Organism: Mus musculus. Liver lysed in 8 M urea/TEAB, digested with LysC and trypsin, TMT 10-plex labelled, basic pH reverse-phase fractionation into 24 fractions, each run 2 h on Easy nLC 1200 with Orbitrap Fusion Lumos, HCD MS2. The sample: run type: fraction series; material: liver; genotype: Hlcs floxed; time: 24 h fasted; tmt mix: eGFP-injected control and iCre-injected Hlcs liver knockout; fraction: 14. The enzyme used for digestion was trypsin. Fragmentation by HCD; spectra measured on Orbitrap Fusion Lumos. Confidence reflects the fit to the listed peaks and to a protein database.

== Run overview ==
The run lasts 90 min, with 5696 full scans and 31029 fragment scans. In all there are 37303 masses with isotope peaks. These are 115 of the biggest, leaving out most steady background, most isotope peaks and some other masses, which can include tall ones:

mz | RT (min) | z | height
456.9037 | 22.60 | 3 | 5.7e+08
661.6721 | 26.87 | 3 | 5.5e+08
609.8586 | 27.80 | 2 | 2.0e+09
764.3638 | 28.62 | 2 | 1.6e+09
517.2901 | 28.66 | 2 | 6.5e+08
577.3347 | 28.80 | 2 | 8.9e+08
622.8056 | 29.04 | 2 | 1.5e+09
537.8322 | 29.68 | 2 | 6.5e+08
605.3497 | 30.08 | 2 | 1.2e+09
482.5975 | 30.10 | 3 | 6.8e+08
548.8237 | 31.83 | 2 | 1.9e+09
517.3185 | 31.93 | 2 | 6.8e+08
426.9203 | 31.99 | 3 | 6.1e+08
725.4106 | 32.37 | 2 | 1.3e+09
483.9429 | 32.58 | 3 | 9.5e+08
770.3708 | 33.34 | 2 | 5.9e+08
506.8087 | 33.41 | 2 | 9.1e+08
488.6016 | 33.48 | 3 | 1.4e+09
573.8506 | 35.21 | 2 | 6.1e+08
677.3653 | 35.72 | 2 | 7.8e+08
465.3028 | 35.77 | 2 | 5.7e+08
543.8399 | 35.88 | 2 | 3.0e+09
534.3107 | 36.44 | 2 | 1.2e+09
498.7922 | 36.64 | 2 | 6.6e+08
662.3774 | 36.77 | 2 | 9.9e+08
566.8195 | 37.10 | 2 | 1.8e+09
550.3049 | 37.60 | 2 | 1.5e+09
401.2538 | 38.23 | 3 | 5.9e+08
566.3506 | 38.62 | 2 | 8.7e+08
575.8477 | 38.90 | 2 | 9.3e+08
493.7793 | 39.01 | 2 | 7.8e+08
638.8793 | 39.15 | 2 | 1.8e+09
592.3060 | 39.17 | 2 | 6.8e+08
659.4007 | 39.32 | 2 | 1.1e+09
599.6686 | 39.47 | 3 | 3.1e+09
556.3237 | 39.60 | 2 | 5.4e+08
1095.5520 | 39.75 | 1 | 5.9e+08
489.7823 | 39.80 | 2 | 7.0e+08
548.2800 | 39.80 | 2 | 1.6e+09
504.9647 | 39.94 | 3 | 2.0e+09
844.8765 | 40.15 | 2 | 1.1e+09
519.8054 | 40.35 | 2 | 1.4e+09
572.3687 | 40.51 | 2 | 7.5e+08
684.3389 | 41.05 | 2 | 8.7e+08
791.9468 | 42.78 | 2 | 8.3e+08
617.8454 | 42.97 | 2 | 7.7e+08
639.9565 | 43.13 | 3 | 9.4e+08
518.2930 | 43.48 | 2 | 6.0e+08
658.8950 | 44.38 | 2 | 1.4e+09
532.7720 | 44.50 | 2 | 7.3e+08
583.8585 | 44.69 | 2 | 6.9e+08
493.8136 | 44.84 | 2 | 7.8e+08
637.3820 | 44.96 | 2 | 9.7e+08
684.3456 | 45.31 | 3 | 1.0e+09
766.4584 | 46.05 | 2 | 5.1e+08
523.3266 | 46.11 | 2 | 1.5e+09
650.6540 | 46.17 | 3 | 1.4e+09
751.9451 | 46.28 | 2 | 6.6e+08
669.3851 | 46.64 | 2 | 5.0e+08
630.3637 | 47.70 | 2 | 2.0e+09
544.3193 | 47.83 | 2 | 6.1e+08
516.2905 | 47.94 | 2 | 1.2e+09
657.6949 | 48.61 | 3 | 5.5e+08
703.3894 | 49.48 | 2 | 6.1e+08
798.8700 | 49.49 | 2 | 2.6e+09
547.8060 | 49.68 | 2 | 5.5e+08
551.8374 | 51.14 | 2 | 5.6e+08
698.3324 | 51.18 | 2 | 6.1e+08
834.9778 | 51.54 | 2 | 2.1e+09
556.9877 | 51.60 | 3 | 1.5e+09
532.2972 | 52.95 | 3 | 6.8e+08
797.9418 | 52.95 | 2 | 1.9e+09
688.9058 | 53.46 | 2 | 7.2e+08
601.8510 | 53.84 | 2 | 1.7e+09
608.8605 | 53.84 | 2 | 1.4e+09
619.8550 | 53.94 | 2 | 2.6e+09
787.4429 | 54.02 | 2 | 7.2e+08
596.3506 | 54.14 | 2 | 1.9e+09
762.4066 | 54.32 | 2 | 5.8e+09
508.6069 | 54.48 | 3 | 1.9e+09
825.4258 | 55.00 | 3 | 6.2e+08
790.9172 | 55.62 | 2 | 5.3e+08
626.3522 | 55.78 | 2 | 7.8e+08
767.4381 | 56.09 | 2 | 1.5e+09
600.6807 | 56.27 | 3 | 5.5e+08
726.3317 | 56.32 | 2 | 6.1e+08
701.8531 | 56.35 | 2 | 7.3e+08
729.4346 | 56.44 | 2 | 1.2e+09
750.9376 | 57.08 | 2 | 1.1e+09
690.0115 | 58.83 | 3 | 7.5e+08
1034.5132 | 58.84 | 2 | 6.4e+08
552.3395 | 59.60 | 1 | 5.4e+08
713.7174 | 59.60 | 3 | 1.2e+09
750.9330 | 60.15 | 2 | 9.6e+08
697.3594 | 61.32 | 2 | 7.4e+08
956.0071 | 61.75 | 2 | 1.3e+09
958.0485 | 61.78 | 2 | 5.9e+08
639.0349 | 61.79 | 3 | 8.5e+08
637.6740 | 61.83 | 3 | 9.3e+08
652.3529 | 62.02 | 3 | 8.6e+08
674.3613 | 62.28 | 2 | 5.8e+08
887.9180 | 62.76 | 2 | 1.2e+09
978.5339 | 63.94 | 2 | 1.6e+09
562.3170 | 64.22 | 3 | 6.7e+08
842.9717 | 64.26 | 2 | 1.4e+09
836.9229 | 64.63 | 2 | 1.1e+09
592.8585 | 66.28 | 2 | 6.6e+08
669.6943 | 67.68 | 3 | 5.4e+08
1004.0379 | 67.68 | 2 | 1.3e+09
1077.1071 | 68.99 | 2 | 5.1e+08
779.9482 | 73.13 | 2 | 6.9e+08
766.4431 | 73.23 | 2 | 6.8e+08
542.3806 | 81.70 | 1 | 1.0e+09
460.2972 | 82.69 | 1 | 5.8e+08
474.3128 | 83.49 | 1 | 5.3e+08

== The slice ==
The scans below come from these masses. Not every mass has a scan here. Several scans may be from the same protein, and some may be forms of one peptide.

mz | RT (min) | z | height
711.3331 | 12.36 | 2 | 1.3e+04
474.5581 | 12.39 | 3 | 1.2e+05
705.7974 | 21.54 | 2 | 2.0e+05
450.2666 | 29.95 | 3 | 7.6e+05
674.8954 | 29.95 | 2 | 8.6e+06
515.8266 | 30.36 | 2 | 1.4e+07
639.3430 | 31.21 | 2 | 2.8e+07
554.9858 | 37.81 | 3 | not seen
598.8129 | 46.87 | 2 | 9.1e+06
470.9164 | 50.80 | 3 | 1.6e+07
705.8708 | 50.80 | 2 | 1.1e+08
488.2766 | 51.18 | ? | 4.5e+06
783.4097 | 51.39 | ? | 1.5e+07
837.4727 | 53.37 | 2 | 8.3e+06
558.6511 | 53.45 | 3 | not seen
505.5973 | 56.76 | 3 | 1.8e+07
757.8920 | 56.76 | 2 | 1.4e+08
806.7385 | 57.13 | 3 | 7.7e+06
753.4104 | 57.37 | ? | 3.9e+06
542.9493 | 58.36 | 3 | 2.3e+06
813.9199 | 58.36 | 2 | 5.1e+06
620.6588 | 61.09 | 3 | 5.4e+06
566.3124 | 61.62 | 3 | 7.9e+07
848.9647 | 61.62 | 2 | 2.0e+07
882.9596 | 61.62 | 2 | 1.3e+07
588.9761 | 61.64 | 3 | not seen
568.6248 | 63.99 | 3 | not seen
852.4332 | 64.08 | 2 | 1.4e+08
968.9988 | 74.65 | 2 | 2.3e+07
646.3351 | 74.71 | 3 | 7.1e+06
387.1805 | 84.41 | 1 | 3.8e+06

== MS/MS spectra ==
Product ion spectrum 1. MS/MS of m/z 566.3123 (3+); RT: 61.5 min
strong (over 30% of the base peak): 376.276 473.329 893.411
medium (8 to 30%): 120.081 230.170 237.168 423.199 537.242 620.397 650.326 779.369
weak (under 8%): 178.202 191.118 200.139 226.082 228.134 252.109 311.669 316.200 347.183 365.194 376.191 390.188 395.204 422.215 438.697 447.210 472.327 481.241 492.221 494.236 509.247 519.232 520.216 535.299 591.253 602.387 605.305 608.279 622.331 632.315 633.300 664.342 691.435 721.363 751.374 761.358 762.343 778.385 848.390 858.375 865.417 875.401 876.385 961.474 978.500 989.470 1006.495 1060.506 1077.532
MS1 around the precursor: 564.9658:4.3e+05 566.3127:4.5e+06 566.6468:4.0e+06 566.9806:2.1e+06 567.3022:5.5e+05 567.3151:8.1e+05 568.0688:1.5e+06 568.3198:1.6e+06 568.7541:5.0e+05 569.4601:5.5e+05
What it could be: {"DGIHNLENIAFPK(tmt)": 0.99}
Source protein: Proteasome subunit beta type-2 (Psmb2, Q9R1P3)
Peak identities: Imm-F (120.081); NL-CO internal (200.139); NL internal (228.134); whole tag (230.170); y2^2 (237.168); HN internal (252.109); IHN internal (365.194); y1 (376.276); b7^2 (390.188); a4 (395.204); GIHN internal (422.215); b4 (423.199); b8-NH3^2 (438.697); b8^2 (447.210); y2 (473.329); HNLE internal (494.236); a5 (509.247); b5-H2O (519.232); b5-NH3 (520.216); b5 (537.242); y3-H2O (602.387); y3 (620.397); a6 (622.331); b6-H2O (632.315); b6-NH3 (633.300); b6 (650.326); y4 (691.435); a7 (751.374); b7-H2O (761.358); b7-NH3 (762.343); b7 (779.369); a8 (865.417); b8-H2O (875.401); b8-NH3 (876.385); b8 (893.411); a9 (978.500); b9-NH3 (989.470); b9 (1006.495); b10-NH3 (1060.506); b10 (1077.532)

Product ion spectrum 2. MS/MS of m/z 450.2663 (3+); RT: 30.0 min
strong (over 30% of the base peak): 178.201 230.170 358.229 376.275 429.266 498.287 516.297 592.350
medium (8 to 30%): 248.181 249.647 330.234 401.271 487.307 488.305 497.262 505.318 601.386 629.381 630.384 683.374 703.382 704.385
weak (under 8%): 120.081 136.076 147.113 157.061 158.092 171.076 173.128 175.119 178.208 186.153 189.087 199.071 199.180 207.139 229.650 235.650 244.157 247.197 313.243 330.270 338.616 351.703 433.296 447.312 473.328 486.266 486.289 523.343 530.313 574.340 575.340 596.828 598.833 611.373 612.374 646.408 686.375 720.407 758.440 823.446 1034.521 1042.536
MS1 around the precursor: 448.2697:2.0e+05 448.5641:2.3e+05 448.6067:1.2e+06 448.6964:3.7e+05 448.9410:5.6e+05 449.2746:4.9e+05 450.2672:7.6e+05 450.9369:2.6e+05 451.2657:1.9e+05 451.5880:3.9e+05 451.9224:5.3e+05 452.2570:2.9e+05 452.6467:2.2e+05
What it could be: {"(tmt)-QASLQSEK(tmt)": 0.99}
Source protein: Melanoma inhibitory activity protein 2 (Mia2, Q91ZV0)
Peak identities: whole tag (230.170); y2-H2O^2 (244.157); a1 (330.234); y4-H2O^2 (351.703); b1 (358.229); y1 (376.275); a2 (401.271); b2 (429.266); y2-H2O (487.307); a3 (488.305); b3-H2O (498.287); y2 (505.318); b3 (516.297); y3-H2O (574.340); y3 (592.350); a4 (601.386); b4-H2O (611.373); b4 (629.381); y4-NH3 (703.382); y4 (720.407)

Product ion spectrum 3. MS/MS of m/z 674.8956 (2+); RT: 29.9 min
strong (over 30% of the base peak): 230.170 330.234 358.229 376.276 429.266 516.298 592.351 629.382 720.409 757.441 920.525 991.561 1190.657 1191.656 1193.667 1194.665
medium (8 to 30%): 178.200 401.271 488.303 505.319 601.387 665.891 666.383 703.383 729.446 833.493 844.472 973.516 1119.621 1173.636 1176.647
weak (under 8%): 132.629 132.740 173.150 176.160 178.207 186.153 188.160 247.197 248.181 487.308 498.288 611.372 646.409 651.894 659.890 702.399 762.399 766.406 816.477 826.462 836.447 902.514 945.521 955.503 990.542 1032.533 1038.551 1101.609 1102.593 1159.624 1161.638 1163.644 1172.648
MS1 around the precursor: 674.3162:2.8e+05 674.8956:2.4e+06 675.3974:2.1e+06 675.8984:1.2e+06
The same neutral mass as scan 2, in a different charge state and at about the same time. Recurring here: that scan's b1, b2, b3, b4, y1, y2, y3 and y4.
What it could be: {"(tmt)-QASLQSEK(tmt)": 0.99}
Source protein: Melanoma inhibitory activity protein 2 (Mia2, Q91ZV0)
Peak identities: whole tag (230.170); a1 (330.234); b1 (358.229); y1 (376.276); a2 (401.271); b2 (429.266); y2-H2O (487.308); a3 (488.303); b3-H2O (498.288); y2 (505.319); b3 (516.298); y3 (592.351); a4 (601.387); b4-H2O (611.372); b4 (629.382); parent-H2O^2 (665.891); parent-NH3^2 (666.383); y4-H2O (702.399); y4-NH3 (703.383); y4 (720.409); a5 (729.446); b5 (757.441); a6 (816.477); b6-H2O (826.462); y5 (833.493); b6 (844.472); y6-H2O (902.514); y6 (920.525); a7 (945.521); b7-H2O (955.503); b7 (973.516); y7 (991.561)

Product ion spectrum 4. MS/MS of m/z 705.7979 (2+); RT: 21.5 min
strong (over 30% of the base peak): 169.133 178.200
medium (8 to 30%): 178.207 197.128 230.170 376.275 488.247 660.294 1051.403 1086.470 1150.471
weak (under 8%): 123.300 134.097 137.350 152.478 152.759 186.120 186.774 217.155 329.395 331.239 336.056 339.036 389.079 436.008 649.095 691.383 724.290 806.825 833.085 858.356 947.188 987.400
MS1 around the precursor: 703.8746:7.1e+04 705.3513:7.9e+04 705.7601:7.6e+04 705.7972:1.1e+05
What it could be: unidentified

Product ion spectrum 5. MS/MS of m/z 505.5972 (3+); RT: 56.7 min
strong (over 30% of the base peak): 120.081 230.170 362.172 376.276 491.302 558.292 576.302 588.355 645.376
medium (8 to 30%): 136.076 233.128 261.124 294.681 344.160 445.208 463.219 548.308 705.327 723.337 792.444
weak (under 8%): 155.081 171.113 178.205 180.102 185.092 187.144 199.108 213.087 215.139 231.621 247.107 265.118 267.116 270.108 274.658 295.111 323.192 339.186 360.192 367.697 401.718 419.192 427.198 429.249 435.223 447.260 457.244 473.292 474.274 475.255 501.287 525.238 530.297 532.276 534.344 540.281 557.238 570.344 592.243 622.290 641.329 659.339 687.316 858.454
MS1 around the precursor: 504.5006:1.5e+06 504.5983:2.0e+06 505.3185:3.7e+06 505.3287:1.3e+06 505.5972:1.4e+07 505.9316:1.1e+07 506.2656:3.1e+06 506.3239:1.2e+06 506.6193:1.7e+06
What it could be: {"TPYTIM(ox)FGPDK(tmt)": 0.98}
Source protein: Calnexin (Canx, P35564)
Peak identities: Imm-F (120.081); Imm-Y (136.076); GP internal (155.081); a2 (171.113); PD-CO internal (185.092); TI-CO internal (187.144); b2 (199.108); PD internal (213.087); TI internal (215.139); whole tag (230.170); PY-CO internal (233.128); YT-H2O internal (247.107); PY internal (261.124); YT internal (265.118); M(ox)F-CO internal (267.116); GPD internal (270.108); y3^2 (294.681); M(ox)F internal (295.111); y4^2 (323.192); b3-H2O (344.160); b3 (362.172); y1 (376.276); a4 (435.223); b4-H2O (445.208); b4 (463.219); y2-H2O (473.292); y2-NH3 (474.274); PYTI internal (475.255); y2 (491.302); YTIM(ox) internal (525.238); a5 (548.308); b5-H2O (558.292); y3-H2O (570.344); b5 (576.302); y3 (588.355); PYTIM(ox) internal (622.290); y4 (645.376); b6-CH4SO (659.339); b6-H2O (705.327); b6 (723.337); y5 (792.444)

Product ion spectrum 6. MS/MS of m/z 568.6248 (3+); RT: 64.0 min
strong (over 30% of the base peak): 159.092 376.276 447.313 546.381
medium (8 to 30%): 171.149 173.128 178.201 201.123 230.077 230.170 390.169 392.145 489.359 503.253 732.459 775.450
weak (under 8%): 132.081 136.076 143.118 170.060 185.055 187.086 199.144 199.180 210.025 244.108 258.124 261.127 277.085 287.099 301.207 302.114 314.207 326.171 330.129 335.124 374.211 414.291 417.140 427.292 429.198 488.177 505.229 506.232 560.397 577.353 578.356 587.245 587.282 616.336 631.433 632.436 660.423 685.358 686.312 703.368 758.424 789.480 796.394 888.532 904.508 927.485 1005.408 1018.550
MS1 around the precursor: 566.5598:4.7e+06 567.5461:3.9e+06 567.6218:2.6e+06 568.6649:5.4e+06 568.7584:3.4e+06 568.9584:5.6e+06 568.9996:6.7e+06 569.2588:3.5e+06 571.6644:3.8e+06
What it could be: {"VVDDWANDGWGLK(tmt)": 0.99}
Source protein: Calnexin (Canx, P35564)
Peak identities: Imm-W (159.092); a2 (171.149); b2 (199.144); ND internal (230.077); whole tag (230.170); GW internal (244.108); WA internal (258.124); NDG internal (287.099); DW internal (302.114); VDD internal (330.129); y1 (376.276); DDW internal (417.140); b4 (429.198); DDWA internal (488.177); y2 (489.359); y3 (546.381); b6 (686.312); y4 (732.459); y5 (789.480); y6 (904.508); y7 (1018.550)

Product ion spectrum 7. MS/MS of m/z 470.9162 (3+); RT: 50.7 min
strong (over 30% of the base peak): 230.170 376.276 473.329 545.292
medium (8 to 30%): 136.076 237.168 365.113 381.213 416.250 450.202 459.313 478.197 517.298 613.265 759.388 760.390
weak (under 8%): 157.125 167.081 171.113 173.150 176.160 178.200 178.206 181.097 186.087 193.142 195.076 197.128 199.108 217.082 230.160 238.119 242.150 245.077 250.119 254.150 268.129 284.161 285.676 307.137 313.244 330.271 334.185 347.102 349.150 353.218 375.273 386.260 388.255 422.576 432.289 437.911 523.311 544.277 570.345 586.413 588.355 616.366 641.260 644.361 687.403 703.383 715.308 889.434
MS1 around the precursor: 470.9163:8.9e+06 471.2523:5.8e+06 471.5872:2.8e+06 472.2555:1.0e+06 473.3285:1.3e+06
What it could be: {"(tmt)-WEVDEM(ox)K(tmt)": 0.99}
Source protein: Calnexin (Canx, P35564)
Peak identities: whole tag (230.170); y1 (376.276); a1 (388.255); b1 (416.250); y2-CH4SO (459.313); a2 (517.298); y2 (523.311); b2 (545.292); y3-CH4SO (588.355); a3 (616.366); b3 (644.361); y4-CH4SO (703.383); b4 (759.388)

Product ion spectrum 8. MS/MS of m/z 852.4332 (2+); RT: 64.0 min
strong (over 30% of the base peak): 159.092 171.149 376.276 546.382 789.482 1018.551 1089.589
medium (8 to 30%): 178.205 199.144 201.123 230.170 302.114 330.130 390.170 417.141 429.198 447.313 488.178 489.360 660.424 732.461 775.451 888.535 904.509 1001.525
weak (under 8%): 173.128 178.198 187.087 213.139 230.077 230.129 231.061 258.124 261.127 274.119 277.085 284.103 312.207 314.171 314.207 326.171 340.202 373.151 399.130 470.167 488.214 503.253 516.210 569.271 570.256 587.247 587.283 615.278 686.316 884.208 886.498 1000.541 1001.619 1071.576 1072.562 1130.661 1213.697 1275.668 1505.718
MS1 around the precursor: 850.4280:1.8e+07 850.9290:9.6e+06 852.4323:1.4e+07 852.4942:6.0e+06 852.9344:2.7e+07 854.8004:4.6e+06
Same neutral mass as scan 6, at another charge and at about the same time. Recurring here: scan 6's b6, y1, y2, y3, y4, y5, y6 and y7.
What it could be: {"VVDDWANDGWGLK(tmt)": 0.99}
Source protein: Calnexin (Canx, P35564)
Peak identities: Imm-W (159.092); a2 (171.149); b2 (199.144); ND internal (230.077); WA-CO internal (230.129); whole tag (230.170); DD internal (231.061); WA internal (258.124); DW-CO internal (274.119); DW internal (302.114); b3 (314.171); VDD internal (330.130); DWA internal (373.151); y1 (376.276); DDW internal (417.141); b4 (429.198); DDWA internal (488.178); y2 (489.360); VDDW internal (516.210); y3 (546.382); a5 (587.283); b5 (615.278); b6 (686.316); y4 (732.461); y5 (789.482); y6-H2O (886.498); y6 (904.509); y7-H2O (1000.541); y7-NH3 (1001.525); y7 (1018.551); y8-H2O (1071.576); y8-NH3 (1072.562); y8 (1089.589); y9 (1275.668); y11 (1505.718)

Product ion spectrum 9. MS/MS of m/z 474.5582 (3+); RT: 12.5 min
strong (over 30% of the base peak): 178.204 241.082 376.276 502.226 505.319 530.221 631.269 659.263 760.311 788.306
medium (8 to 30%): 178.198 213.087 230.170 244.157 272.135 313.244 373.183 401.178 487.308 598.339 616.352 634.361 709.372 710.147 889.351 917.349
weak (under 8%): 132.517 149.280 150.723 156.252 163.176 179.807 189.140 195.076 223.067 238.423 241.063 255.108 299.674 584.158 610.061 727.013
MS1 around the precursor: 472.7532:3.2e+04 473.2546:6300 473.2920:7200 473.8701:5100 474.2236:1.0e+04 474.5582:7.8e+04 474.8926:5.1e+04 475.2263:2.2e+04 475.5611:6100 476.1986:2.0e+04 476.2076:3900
What it could be: {"RDEEEEEEK(tmt)": 0.99}
Source protein: Calnexin (Canx, P35564)
Peak identities: whole tag (230.170); y2-H2O^2 (244.157); b2-NH3 (255.108); b2 (272.135); a3 (373.183); y1 (376.276); b3 (401.178); y2-H2O (487.308); a4 (502.226); y2 (505.319); b4 (530.221); y3-H2O (616.352); a5 (631.269); y3 (634.361); b5 (659.263); a6 (760.311); b6 (788.306); a7 (889.351); b7 (917.349)

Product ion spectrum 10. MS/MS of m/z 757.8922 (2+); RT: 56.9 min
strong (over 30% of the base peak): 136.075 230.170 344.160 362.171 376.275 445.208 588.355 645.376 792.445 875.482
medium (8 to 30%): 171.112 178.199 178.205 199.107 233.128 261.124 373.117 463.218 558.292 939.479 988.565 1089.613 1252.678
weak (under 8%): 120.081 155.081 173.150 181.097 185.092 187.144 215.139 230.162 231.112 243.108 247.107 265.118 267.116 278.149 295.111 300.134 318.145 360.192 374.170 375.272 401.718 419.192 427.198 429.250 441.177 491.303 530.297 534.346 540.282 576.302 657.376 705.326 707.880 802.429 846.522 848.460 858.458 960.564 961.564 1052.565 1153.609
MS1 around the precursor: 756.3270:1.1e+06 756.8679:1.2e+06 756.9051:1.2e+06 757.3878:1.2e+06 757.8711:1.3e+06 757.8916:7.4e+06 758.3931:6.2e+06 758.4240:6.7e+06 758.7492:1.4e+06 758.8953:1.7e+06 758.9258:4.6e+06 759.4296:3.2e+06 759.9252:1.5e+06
Same neutral mass as scan 5, at another charge and at about the same time. Recurring here: that scan's b3, b4, b5, y1, y2, y3, y4 and y5.
What it could be: {"TPYTIM(ox)FGPDK(tmt)": 0.99}
Source protein: Calnexin (Canx, P35564)
Peak identities: Imm-F (120.081); Imm-Y (136.075); GP internal (155.081); a2 (171.112); b2-H2O (181.097); TI-CO internal (187.144); b2 (199.107); TI internal (215.139); whole tag (230.170); PY-CO internal (233.128); YT-H2O internal (247.107); PY internal (261.124); YT internal (265.118); M(ox)F-CO internal (267.116); M(ox)F internal (295.111); b3-H2O (344.160); b3 (362.171); y1 (376.275); b4-H2O (445.208); b4 (463.218); y2 (491.303); b5-H2O (558.292); b5 (576.302); y3 (588.355); y4 (645.376); b6-H2O (705.326); y5 (792.445); y6-CH4SO (875.482); y6 (939.479); y7-CH4SO (988.565); y7 (1052.565); y8-CH4SO (1089.613); y8 (1153.609); y9-CH4SO (1252.678)

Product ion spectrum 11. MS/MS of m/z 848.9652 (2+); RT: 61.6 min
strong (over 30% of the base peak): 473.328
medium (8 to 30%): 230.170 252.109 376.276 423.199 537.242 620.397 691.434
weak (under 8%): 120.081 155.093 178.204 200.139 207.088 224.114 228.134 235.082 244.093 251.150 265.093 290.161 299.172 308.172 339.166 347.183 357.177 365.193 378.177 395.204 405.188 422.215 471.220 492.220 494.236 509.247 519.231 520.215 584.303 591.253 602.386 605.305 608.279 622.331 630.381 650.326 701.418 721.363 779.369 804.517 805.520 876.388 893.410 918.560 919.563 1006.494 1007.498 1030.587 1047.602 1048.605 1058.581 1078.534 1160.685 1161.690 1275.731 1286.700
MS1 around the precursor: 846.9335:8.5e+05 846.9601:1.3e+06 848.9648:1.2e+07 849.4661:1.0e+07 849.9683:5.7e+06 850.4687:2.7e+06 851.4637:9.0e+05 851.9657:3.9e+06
The same neutral mass as scan 1, in a different charge state and at about the same time. Shared peaks include that scan's b6, b7, b8, b9, y1, y2, y3 and y4.
What it could be: {"DGIHNLENIAFPK(tmt)": 0.99}
Source protein: Proteasome subunit beta type-2 (Psmb2, Q9R1P3)
Peak identities: Imm-F (120.081); NL-CO internal (200.139); HN-CO internal (224.114); NL internal (228.134); whole tag (230.170); EN internal (244.093); IH internal (251.150); HN internal (252.109); NIA internal (299.172); GIH internal (308.172); NLE-H2O internal (339.166); NLE internal (357.177); IHN internal (365.193); y1 (376.276); a4 (395.204); b4-H2O (405.188); GIHN internal (422.215); b4 (423.199); NLEN internal (471.220); y2 (473.328); HNLE internal (494.236); a5 (509.247); b5-H2O (519.231); b5-NH3 (520.215); b5 (537.242); y3-H2O (602.386); y3 (620.397); a6 (622.331); b6 (650.326); y4 (691.434); b7 (779.369); y5 (804.517); b8-NH3 (876.388); b8 (893.410); y6 (918.560); b9 (1006.494); b9 isotope (1007.498); y7 (1047.602); y8 (1160.685)

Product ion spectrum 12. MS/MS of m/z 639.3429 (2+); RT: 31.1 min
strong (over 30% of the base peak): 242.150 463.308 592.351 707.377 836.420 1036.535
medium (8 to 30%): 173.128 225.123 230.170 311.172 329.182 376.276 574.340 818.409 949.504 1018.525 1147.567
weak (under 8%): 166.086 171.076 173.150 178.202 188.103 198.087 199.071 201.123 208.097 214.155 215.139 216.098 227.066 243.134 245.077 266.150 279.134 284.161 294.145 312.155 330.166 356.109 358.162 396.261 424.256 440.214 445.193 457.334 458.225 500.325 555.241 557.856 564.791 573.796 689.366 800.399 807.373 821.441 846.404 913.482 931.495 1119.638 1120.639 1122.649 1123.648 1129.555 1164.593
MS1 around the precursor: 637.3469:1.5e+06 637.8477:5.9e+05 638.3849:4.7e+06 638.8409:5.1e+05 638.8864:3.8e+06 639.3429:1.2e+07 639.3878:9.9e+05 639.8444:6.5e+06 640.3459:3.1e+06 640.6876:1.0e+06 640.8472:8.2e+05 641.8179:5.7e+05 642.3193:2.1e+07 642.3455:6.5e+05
What it could be: {"IQSLEDESK(tmt)": 0.99}
Source protein: Melanoma inhibitory activity protein 2 (Mia2, Q91ZV0)
Peak identities: SL-CO internal (173.128); QS-CO internal (188.103); QS-H2O internal (198.087); SL internal (201.123); a2 (214.155); LE-CO internal (215.139); QS internal (216.098); b2-NH3 (225.123); ED-H2O internal (227.066); whole tag (230.170); b2 (242.150); LE internal (243.134); ED internal (245.077); b3-H2O (311.172); b3-NH3 (312.155); b3 (329.182); SLE internal (330.166); LED internal (358.162); y1 (376.276); b4-H2O (424.256); SLED internal (445.193); QSLE internal (458.225); y2 (463.308); y8-H2O^2 (573.796); y3-H2O (574.340); y3 (592.351); y4-H2O (689.366); y4 (707.377); y5-H2O (818.409); y5 (836.420); y6-H2O (931.495); y6 (949.504); y7-H2O (1018.525); y7 (1036.535); y8-NH3 (1147.567); y8 (1164.593)

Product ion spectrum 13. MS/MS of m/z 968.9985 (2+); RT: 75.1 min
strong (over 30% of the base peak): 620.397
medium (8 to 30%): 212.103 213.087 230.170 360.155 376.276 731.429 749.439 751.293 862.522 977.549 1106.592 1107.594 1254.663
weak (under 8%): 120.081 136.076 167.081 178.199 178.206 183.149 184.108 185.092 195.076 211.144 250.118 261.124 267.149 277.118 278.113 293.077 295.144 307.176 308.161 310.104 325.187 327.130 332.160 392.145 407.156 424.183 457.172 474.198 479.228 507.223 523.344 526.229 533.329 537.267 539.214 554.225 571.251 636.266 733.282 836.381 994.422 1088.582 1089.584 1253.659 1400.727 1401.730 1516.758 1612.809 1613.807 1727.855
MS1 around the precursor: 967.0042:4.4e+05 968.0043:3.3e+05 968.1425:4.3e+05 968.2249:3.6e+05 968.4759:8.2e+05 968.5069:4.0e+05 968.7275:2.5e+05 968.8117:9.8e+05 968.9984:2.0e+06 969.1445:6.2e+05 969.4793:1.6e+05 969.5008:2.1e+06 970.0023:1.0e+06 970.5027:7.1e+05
What it could be: {"IPNPDFFEDLEPFK(tmt)": 0.99}
Source protein: Calnexin (Canx, P35564)
Peak identities: Imm-F (120.081); a2 (183.149); PN-CO internal (184.108); PD-CO internal (185.092); b2 (211.144); PN internal (212.103); PD internal (213.087); whole tag (230.170); FF-CO internal (267.149); FE internal (277.118); FF internal (295.144); b3-H2O (307.176); b3-NH3 (308.161); b3 (325.187); NPD internal (327.130); PDF internal (360.155); y1 (376.276); FED internal (392.145); FFE internal (424.183); NPDF internal (474.198); PDFF internal (507.223); y2 (523.344); b5 (537.267); DFFE internal (539.214); PNPDF internal (571.251); y3 (620.397); PDFFE internal (636.266); y4-H2O (731.429); y4 (749.439); PDFFED internal (751.293); y5 (862.522); y6 (977.549); y7-H2O (1088.582); y7 (1106.592); y7 isotope (1107.594); y8 (1253.659); y9 (1400.727); y11 (1612.809)

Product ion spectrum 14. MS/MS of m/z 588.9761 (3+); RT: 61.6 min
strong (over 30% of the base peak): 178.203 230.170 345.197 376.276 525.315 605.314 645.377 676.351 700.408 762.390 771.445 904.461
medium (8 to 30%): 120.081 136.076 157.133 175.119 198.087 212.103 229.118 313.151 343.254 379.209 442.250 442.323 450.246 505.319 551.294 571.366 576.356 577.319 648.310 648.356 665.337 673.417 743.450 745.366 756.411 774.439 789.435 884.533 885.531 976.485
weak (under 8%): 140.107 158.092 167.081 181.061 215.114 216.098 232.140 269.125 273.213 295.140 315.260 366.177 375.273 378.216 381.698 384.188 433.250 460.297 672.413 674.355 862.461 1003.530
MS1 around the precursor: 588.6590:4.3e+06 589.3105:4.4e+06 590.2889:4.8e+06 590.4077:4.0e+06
What it could be: {"(tmt)-DPYALDVPNTAFGR": 0.99}
Source protein: Melanoma inhibitory activity protein 2 (Mia2, Q91ZV0)
Peak identities: Imm-F (120.081); Imm-Y (136.076); y1-NH3 (158.092); y1 (175.119); NT-H2O internal (198.087); PN internal (212.103); y2-NH3 (215.114); NT internal (216.098); LD internal (229.118); whole tag (230.170); y2 (232.140); PNT-H2O internal (295.140); PNT internal (313.151); b1 (345.197); y3 (379.209); y7^2 (381.698); PNTA internal (384.188); b2 (442.250); y4 (450.246); y5 (551.294); a3 (577.319); b3 (605.314); y6-NH3 (648.310); a4 (648.356); y6 (665.337); b4 (676.351); y7-NH3 (745.366); y7 (762.390); b5 (789.435); b6 (904.461); y9 (976.485); b7 (1003.530)

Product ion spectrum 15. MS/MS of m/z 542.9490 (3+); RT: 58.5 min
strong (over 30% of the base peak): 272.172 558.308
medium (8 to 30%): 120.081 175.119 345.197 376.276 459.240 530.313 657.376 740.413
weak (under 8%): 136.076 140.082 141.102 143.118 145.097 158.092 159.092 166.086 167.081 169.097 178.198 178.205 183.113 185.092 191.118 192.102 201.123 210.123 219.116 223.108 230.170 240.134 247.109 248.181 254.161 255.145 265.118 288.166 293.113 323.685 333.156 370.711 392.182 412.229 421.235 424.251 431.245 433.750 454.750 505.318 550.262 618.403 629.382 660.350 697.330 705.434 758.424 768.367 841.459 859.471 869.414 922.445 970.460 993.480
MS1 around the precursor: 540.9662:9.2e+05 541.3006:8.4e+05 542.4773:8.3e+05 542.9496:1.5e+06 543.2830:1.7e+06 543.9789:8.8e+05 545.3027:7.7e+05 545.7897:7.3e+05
What it could be: {"(tmt)-N(deam)GGVVTTAFYDPR": 0.99}
Source protein: Large ribosomal subunit protein uL15m (Mrpl15, Q9CPR5)
Peak identities: Imm-F (120.081); Imm-Y (136.076); y1-NH3 (158.092); y1 (175.119); VT-H2O internal (183.113); VT internal (201.123); whole tag (230.170); y2-H2O (254.161); y2-NH3 (255.145); y2 (272.172); b1 (345.197); a3 (431.245); b3 (459.240); a4 (530.313); y4 (550.262); b4 (558.308); a5 (629.382); b5 (657.376); y5 (697.330); b6-H2O (740.413); b6 (758.424); y6 (768.367); b7-H2O (841.459); b7 (859.471); y7 (869.414); y8 (970.460)

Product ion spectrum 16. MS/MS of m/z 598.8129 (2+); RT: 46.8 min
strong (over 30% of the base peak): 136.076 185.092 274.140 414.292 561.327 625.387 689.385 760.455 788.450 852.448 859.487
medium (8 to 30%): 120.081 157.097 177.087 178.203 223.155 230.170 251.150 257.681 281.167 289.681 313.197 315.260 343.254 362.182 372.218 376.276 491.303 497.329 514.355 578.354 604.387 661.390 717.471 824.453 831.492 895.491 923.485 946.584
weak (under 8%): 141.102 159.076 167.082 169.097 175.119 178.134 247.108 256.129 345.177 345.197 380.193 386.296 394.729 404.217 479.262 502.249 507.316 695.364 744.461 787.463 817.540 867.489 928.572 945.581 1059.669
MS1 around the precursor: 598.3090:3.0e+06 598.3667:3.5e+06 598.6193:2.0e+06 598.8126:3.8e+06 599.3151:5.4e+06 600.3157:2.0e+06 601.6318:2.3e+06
What it could be: {"(tmt)-LAM(ox)QYAPSA": 0.99}
Source protein: Coatomer subunit epsilon (Cope, O89079)
Peak identities: Imm-Y (136.076); AP-CO internal (141.102); PS-CO internal (157.097); y2-H2O (159.076); PS-H2O internal (167.082); AP internal (169.097); y2 (177.087); PS internal (185.092); whole tag (230.170); y3-H2O (256.129); y3 (274.140); a1 (315.260); b1 (343.254); y4 (345.177); a2 (386.296); b2 (414.292); b3-CH4SO (497.329); b3 (561.327); b4-CH4SO (625.387); a4 (661.390); b4 (689.385); b5-CH4SO (788.450); a5 (824.453); b5 (852.448); b6-CH4SO (859.487); a6 (895.491); b6 (923.485)

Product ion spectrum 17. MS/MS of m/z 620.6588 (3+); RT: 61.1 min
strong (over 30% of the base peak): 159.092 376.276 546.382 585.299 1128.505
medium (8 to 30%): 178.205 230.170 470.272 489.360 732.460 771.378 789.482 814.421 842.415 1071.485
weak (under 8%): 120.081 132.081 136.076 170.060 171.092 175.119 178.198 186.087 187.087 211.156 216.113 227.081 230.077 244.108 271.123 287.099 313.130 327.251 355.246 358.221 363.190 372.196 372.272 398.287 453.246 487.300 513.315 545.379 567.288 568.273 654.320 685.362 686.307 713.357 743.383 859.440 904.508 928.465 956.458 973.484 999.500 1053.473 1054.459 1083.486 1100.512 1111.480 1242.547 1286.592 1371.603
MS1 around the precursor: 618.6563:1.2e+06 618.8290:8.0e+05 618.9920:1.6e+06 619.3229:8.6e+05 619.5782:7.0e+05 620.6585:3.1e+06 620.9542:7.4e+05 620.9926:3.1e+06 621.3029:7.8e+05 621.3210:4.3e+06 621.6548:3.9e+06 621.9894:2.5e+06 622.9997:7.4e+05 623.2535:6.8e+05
Against scan 6, this peptide measures about 156.10 Da heavier. Shared peaks include scan 6's y1, y2, y3, y4, y5 and y6. Moved by the same mass: scan 6's b2 to 355.246 (b3 here), b4 to 585.299 (b5 here), b6 to 842.415 (b7 here).
What it could be: {"RVVDDWANDGWGLK(tmt)": 0.99}
Source protein: Calnexin (Canx, P35564)
Peak identities: b2-NH3^2 (120.081); Imm-W (159.092); AN internal (186.087); GW-CO internal (216.113); ND internal (230.077); whole tag (230.170); GW internal (244.108); NDG internal (287.099); a3 (327.251); b3 (355.246); y4-NH3^2 (358.221); y1 (376.276); b4-NH3 (453.246); b4 (470.272); y2 (489.360); y3 (546.382); b5-H2O (567.288); b5-NH3 (568.273); b5 (585.299); b12^2 (686.307); y4 (732.460); a6 (743.383); b6 (771.378); y5 (789.482); a7 (814.421); b7 (842.415); y6 (904.508); a8 (928.465); b8 (956.458); b9-H2O (1053.473); b9-NH3 (1054.459); b9 (1071.485); a10 (1100.512); b10-NH3 (1111.480); b10 (1128.505); b12 (1371.603)

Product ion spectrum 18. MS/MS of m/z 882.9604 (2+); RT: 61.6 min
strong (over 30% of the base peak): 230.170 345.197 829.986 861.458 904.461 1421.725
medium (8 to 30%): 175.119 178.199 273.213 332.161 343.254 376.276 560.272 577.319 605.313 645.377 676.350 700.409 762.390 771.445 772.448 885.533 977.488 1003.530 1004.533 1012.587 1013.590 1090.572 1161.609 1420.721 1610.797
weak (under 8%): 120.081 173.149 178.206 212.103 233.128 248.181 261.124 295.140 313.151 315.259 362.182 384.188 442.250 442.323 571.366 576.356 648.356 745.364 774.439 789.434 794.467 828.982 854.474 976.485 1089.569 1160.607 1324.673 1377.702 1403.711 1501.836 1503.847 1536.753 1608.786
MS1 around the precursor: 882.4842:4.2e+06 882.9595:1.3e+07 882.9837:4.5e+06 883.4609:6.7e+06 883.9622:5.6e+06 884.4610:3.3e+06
The same neutral mass as scan 14, in a different charge state and at about the same time. Recurring here: scan 14's b3, b4, b5, b6, b7, y1, y7 and y9.
What it could be: {"(tmt)-DPYALDVPNTAFGR": 0.99}
Source protein: Melanoma inhibitory activity protein 2 (Mia2, Q91ZV0)
Peak identities: Imm-F (120.081); y1 (175.119); whole tag (230.170); PNT-H2O internal (295.140); PNT internal (313.151); PYA internal (332.161); b1 (345.197); y3-NH3 (362.182); PNTA internal (384.188); b2 (442.250); PYALD internal (560.272); a3 (577.319); b3 (605.313); a4 (648.356); b4 (676.350); y7-NH3 (745.364); y7 (762.390); b5 (789.434); y8 (861.458); b6 (904.461); y9 (976.485); b7 (1003.530); y10 (1089.569); y11 (1160.607); y13 (1420.721)

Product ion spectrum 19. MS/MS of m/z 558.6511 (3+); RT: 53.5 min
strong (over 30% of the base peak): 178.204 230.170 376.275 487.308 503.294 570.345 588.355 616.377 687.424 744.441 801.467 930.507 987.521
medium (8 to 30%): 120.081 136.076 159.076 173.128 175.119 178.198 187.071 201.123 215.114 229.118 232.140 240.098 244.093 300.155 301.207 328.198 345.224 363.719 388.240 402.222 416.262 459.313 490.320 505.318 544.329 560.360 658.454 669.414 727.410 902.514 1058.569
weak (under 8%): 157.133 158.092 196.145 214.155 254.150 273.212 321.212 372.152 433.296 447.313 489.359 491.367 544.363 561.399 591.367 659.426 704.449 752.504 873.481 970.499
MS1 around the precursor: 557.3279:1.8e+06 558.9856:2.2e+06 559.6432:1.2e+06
What it could be: {"(tmt)-ASVTVGGEQISAIGR": 0.99}
Source protein: D-aminoacyl-tRNA deacylase 1 (Dtd1, Q9DD18)
Peak identities: y1-NH3 (158.092); SA internal (159.076); VT-CO internal (173.128); y1 (175.119); GE internal (187.071); VT internal (201.123); y2-NH3 (215.114); whole tag (230.170); y2 (232.140); GGE internal (244.093); a1 (273.212); b1 (301.207); y3-NH3 (328.198); y3 (345.224); y7-H2O^2 (363.719); GGEQ internal (372.152); b2 (388.240); y4 (416.262); a3 (459.313); b3 (487.308); y5 (503.294); a4 (560.360); b4-H2O (570.345); b4 (588.355); y6 (616.377); a5 (659.426); b5-H2O (669.414); b5 (687.424); y7-NH3 (727.410); b6 (744.441); b7 (801.467); y8 (873.481); a8 (902.514); b8 (930.507); y10-NH3 (970.499); y10 (987.521); b9 (1058.569)

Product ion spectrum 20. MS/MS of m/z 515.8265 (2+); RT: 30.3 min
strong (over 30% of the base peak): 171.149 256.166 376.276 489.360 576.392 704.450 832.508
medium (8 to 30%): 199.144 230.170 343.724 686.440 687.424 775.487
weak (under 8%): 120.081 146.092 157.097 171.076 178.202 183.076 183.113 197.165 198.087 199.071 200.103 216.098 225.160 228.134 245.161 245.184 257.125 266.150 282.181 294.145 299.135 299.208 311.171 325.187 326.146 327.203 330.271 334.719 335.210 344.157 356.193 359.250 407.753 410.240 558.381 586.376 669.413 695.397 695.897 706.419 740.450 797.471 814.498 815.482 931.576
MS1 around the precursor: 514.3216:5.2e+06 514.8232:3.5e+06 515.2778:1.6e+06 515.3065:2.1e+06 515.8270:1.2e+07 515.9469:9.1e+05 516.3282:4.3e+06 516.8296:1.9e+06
What it could be: {"VVGAQSLK(tmt)": 0.99}
Source protein: 6-phosphogluconate dehydrogenase, decarboxylating (Pgd, Q9DCD0)
Peak identities: VG internal (157.097); a2 (171.149); QS-H2O internal (198.087); b2 (199.144); AQ internal (200.103); QS internal (216.098); VGA internal (228.134); whole tag (230.170); b3 (256.166); GAQ internal (257.125); a4 (299.208); b4 (327.203); y4-H2O^2 (343.724); GAQS internal (344.157); VGAQ internal (356.193); y1-NH3 (359.250); y1 (376.276); y6-H2O^2 (407.753); y2 (489.360); y3-H2O (558.381); y3 (576.392); y4-H2O (686.440); y4-NH3 (687.424); y4 (704.450); y5 (775.487); y6-H2O (814.498); y6-NH3 (815.482); y6 (832.508); y7 (931.576)

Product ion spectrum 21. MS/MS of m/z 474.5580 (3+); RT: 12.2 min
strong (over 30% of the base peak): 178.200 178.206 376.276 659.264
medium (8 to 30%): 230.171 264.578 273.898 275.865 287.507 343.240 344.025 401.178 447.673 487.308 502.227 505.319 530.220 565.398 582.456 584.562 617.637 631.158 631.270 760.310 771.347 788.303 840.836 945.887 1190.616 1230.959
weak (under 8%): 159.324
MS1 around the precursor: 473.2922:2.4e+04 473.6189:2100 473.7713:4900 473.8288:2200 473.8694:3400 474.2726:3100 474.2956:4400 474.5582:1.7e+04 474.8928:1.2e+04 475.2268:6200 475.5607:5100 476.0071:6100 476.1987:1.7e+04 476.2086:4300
The same precursor as scan 9 and at about the same time. Recurring here: that scan's b3, b4, b5, b6, y1 and y2.
What it could be: {"RDEEEEEEK(tmt)": 0.99}
Source protein: Calnexin (Canx, P35564)
Peak identities: whole tag (230.171); y1 (376.276); b3 (401.178); y2-H2O (487.308); a4 (502.227); y2 (505.319); b4 (530.220); a5 (631.270); b5 (659.264); a6 (760.310); b6 (788.303)

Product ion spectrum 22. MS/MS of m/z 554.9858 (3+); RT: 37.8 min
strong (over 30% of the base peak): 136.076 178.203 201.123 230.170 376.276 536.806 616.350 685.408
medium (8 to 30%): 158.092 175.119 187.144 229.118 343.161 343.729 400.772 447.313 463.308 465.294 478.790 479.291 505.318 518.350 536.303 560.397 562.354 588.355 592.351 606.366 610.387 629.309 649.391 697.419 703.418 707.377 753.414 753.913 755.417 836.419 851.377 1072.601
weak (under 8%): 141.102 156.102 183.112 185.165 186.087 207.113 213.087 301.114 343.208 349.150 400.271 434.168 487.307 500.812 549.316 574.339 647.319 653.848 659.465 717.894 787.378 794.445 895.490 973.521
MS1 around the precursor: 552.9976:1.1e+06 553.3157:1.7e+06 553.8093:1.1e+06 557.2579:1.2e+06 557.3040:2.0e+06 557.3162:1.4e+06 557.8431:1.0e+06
Compared with scan 12, the neutral mass is about 385.26 Da heavier. The peaks in common include that scan's y1, y2, y3, y4 and y5.
What it could be: {"(tmt)-RIQSLEDESK(tmt)": 0.99}
Source protein: Melanoma inhibitory activity protein 2 (Mia2, Q91ZV0)
Peak identities: whole tag (230.170); y1 (376.276); y2 (463.308); b6^2 (478.790); b6^2 isotope (479.291); b7^2 (536.303); y3-H2O (574.339); y3 (592.351); b3-NH3 (610.387); b4-NH3 (697.419); y4 (707.377); y5 (836.419)
Likely also present: (tmt)-DNSTM(ox)GYMAAK(tmt) (3+), giving y2 (447.313); y3 (518.350); b4 (647.319); y4 (649.391); b6 (851.377)

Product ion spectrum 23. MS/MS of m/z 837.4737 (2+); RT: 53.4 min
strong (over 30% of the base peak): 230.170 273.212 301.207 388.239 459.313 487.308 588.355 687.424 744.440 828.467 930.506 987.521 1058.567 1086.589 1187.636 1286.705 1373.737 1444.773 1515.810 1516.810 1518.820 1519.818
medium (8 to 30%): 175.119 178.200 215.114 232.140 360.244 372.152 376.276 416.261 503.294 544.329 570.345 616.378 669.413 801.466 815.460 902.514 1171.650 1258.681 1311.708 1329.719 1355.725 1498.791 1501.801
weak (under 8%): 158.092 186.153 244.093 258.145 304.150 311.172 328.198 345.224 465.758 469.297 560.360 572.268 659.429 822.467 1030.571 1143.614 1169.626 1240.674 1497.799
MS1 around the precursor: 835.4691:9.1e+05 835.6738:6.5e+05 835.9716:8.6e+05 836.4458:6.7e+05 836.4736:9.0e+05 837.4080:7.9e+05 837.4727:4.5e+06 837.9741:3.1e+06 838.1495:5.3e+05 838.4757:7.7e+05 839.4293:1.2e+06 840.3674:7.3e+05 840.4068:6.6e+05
The same neutral mass as scan 19, in a different charge state and at about the same time. Shared peaks include that scan's b9, y1, y2, y3, y4, y5, y6 and y10.
What it could be: {"(tmt)-ASVTVGGEQISAIGR": 0.99}
Source protein: D-aminoacyl-tRNA deacylase 1 (Dtd1, Q9DD18)
Peak identities: y1-NH3 (158.092); y1 (175.119); y2-NH3 (215.114); whole tag (230.170); y2 (232.140); GGE internal (244.093); TVG internal (258.145); a1 (273.212); b1 (301.207); y3-NH3 (328.198); y3 (345.224); a2 (360.244); GGEQ internal (372.152); b2 (388.239); y4 (416.261); a3 (459.313); y9^2 (465.758); b3-H2O (469.297); b3 (487.308); y5 (503.294); a4 (560.360); b4-H2O (570.345); b4 (588.355); y6 (616.378); a5 (659.429); b5-H2O (669.413); b5 (687.424); b6 (744.440); b7 (801.466); parent-H2O^2 (828.467); a8 (902.514); b8 (930.506); y10 (987.521); a9 (1030.571); b9 (1058.567); y11 (1086.589); y12-H2O (1169.626); b10 (1171.650); y12 (1187.636); b11-H2O (1240.674); b11 (1258.681); y13 (1286.705); b12-H2O (1311.708); b12 (1329.719); y14-H2O (1355.725); y14 (1373.737)

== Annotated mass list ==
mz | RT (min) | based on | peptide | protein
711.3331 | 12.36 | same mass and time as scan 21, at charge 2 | RDEEEEEEK(tmt) | Canx
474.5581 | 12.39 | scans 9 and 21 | RDEEEEEEK(tmt) | Canx
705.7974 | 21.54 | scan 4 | unassigned | -
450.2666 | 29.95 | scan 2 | (tmt)-QASLQSEK(tmt) | Mia2
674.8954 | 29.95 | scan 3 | (tmt)-QASLQSEK(tmt) | Mia2
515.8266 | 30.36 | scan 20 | VVGAQSLK(tmt) | Pgd
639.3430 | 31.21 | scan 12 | IQSLEDESK(tmt) | Mia2
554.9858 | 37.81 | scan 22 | (tmt)-RIQSLEDESK(tmt) | Mia2
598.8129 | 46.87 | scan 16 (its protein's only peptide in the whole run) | (tmt)-LAM(ox)QYAPSA | Cope (rests on one peptide)
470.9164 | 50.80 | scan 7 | (tmt)-WEVDEM(ox)K(tmt) | Canx
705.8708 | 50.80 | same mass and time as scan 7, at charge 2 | (tmt)-WEVDEM(ox)K(tmt) | Canx
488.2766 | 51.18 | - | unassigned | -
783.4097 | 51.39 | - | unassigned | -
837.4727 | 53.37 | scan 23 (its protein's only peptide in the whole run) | (tmt)-ASVTVGGEQISAIGR | Dtd1 (rests on one peptide)
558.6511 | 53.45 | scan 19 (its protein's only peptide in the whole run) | (tmt)-ASVTVGGEQISAIGR | Dtd1 (rests on one peptide)
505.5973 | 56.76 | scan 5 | TPYTIM(ox)FGPDK(tmt) | Canx
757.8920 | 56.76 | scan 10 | TPYTIM(ox)FGPDK(tmt) | Canx
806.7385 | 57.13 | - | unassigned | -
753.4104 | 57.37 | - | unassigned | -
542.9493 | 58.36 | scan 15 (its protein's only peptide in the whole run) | (tmt)-N(deam)GGVVTTAFYDPR | Mrpl15 (rests on one peptide)
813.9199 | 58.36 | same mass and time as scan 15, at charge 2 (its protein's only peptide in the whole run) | (tmt)-N(deam)GGVVTTAFYDPR | Mrpl15 (rests on one peptide)
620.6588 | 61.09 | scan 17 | RVVDDWANDGWGLK(tmt) | Canx
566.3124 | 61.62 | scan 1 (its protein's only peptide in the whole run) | DGIHNLENIAFPK(tmt) | Psmb2 (rests on one peptide)
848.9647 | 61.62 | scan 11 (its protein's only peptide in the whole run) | DGIHNLENIAFPK(tmt) | Psmb2 (rests on one peptide)
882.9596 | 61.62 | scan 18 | (tmt)-DPYALDVPNTAFGR | Mia2
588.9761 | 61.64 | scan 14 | (tmt)-DPYALDVPNTAFGR | Mia2
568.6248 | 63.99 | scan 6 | VVDDWANDGWGLK(tmt) | Canx
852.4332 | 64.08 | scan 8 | VVDDWANDGWGLK(tmt) | Canx
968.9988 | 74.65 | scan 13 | IPNPDFFEDLEPFK(tmt) | Canx
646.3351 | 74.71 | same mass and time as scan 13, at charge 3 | IPNPDFFEDLEPFK(tmt) | Canx
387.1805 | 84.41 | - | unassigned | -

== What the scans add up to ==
- Scans 2, 3, 12, 14, 18 and 22: 4 peptides of Melanoma inhibitory activity protein 2 (Mia2, Q91ZV0). These scans cover residues 769-778, 956-963 and 1096-1109 of its 1396 residues.
- Scans 5, 6, 7, 8, 9, 10, 13, 17 and 21: 6 peptides of Calnexin (Canx, P35564). These scans cover residues 105-111, 184-194, 403-416, 446-459 and 538-546 of its 591 residues.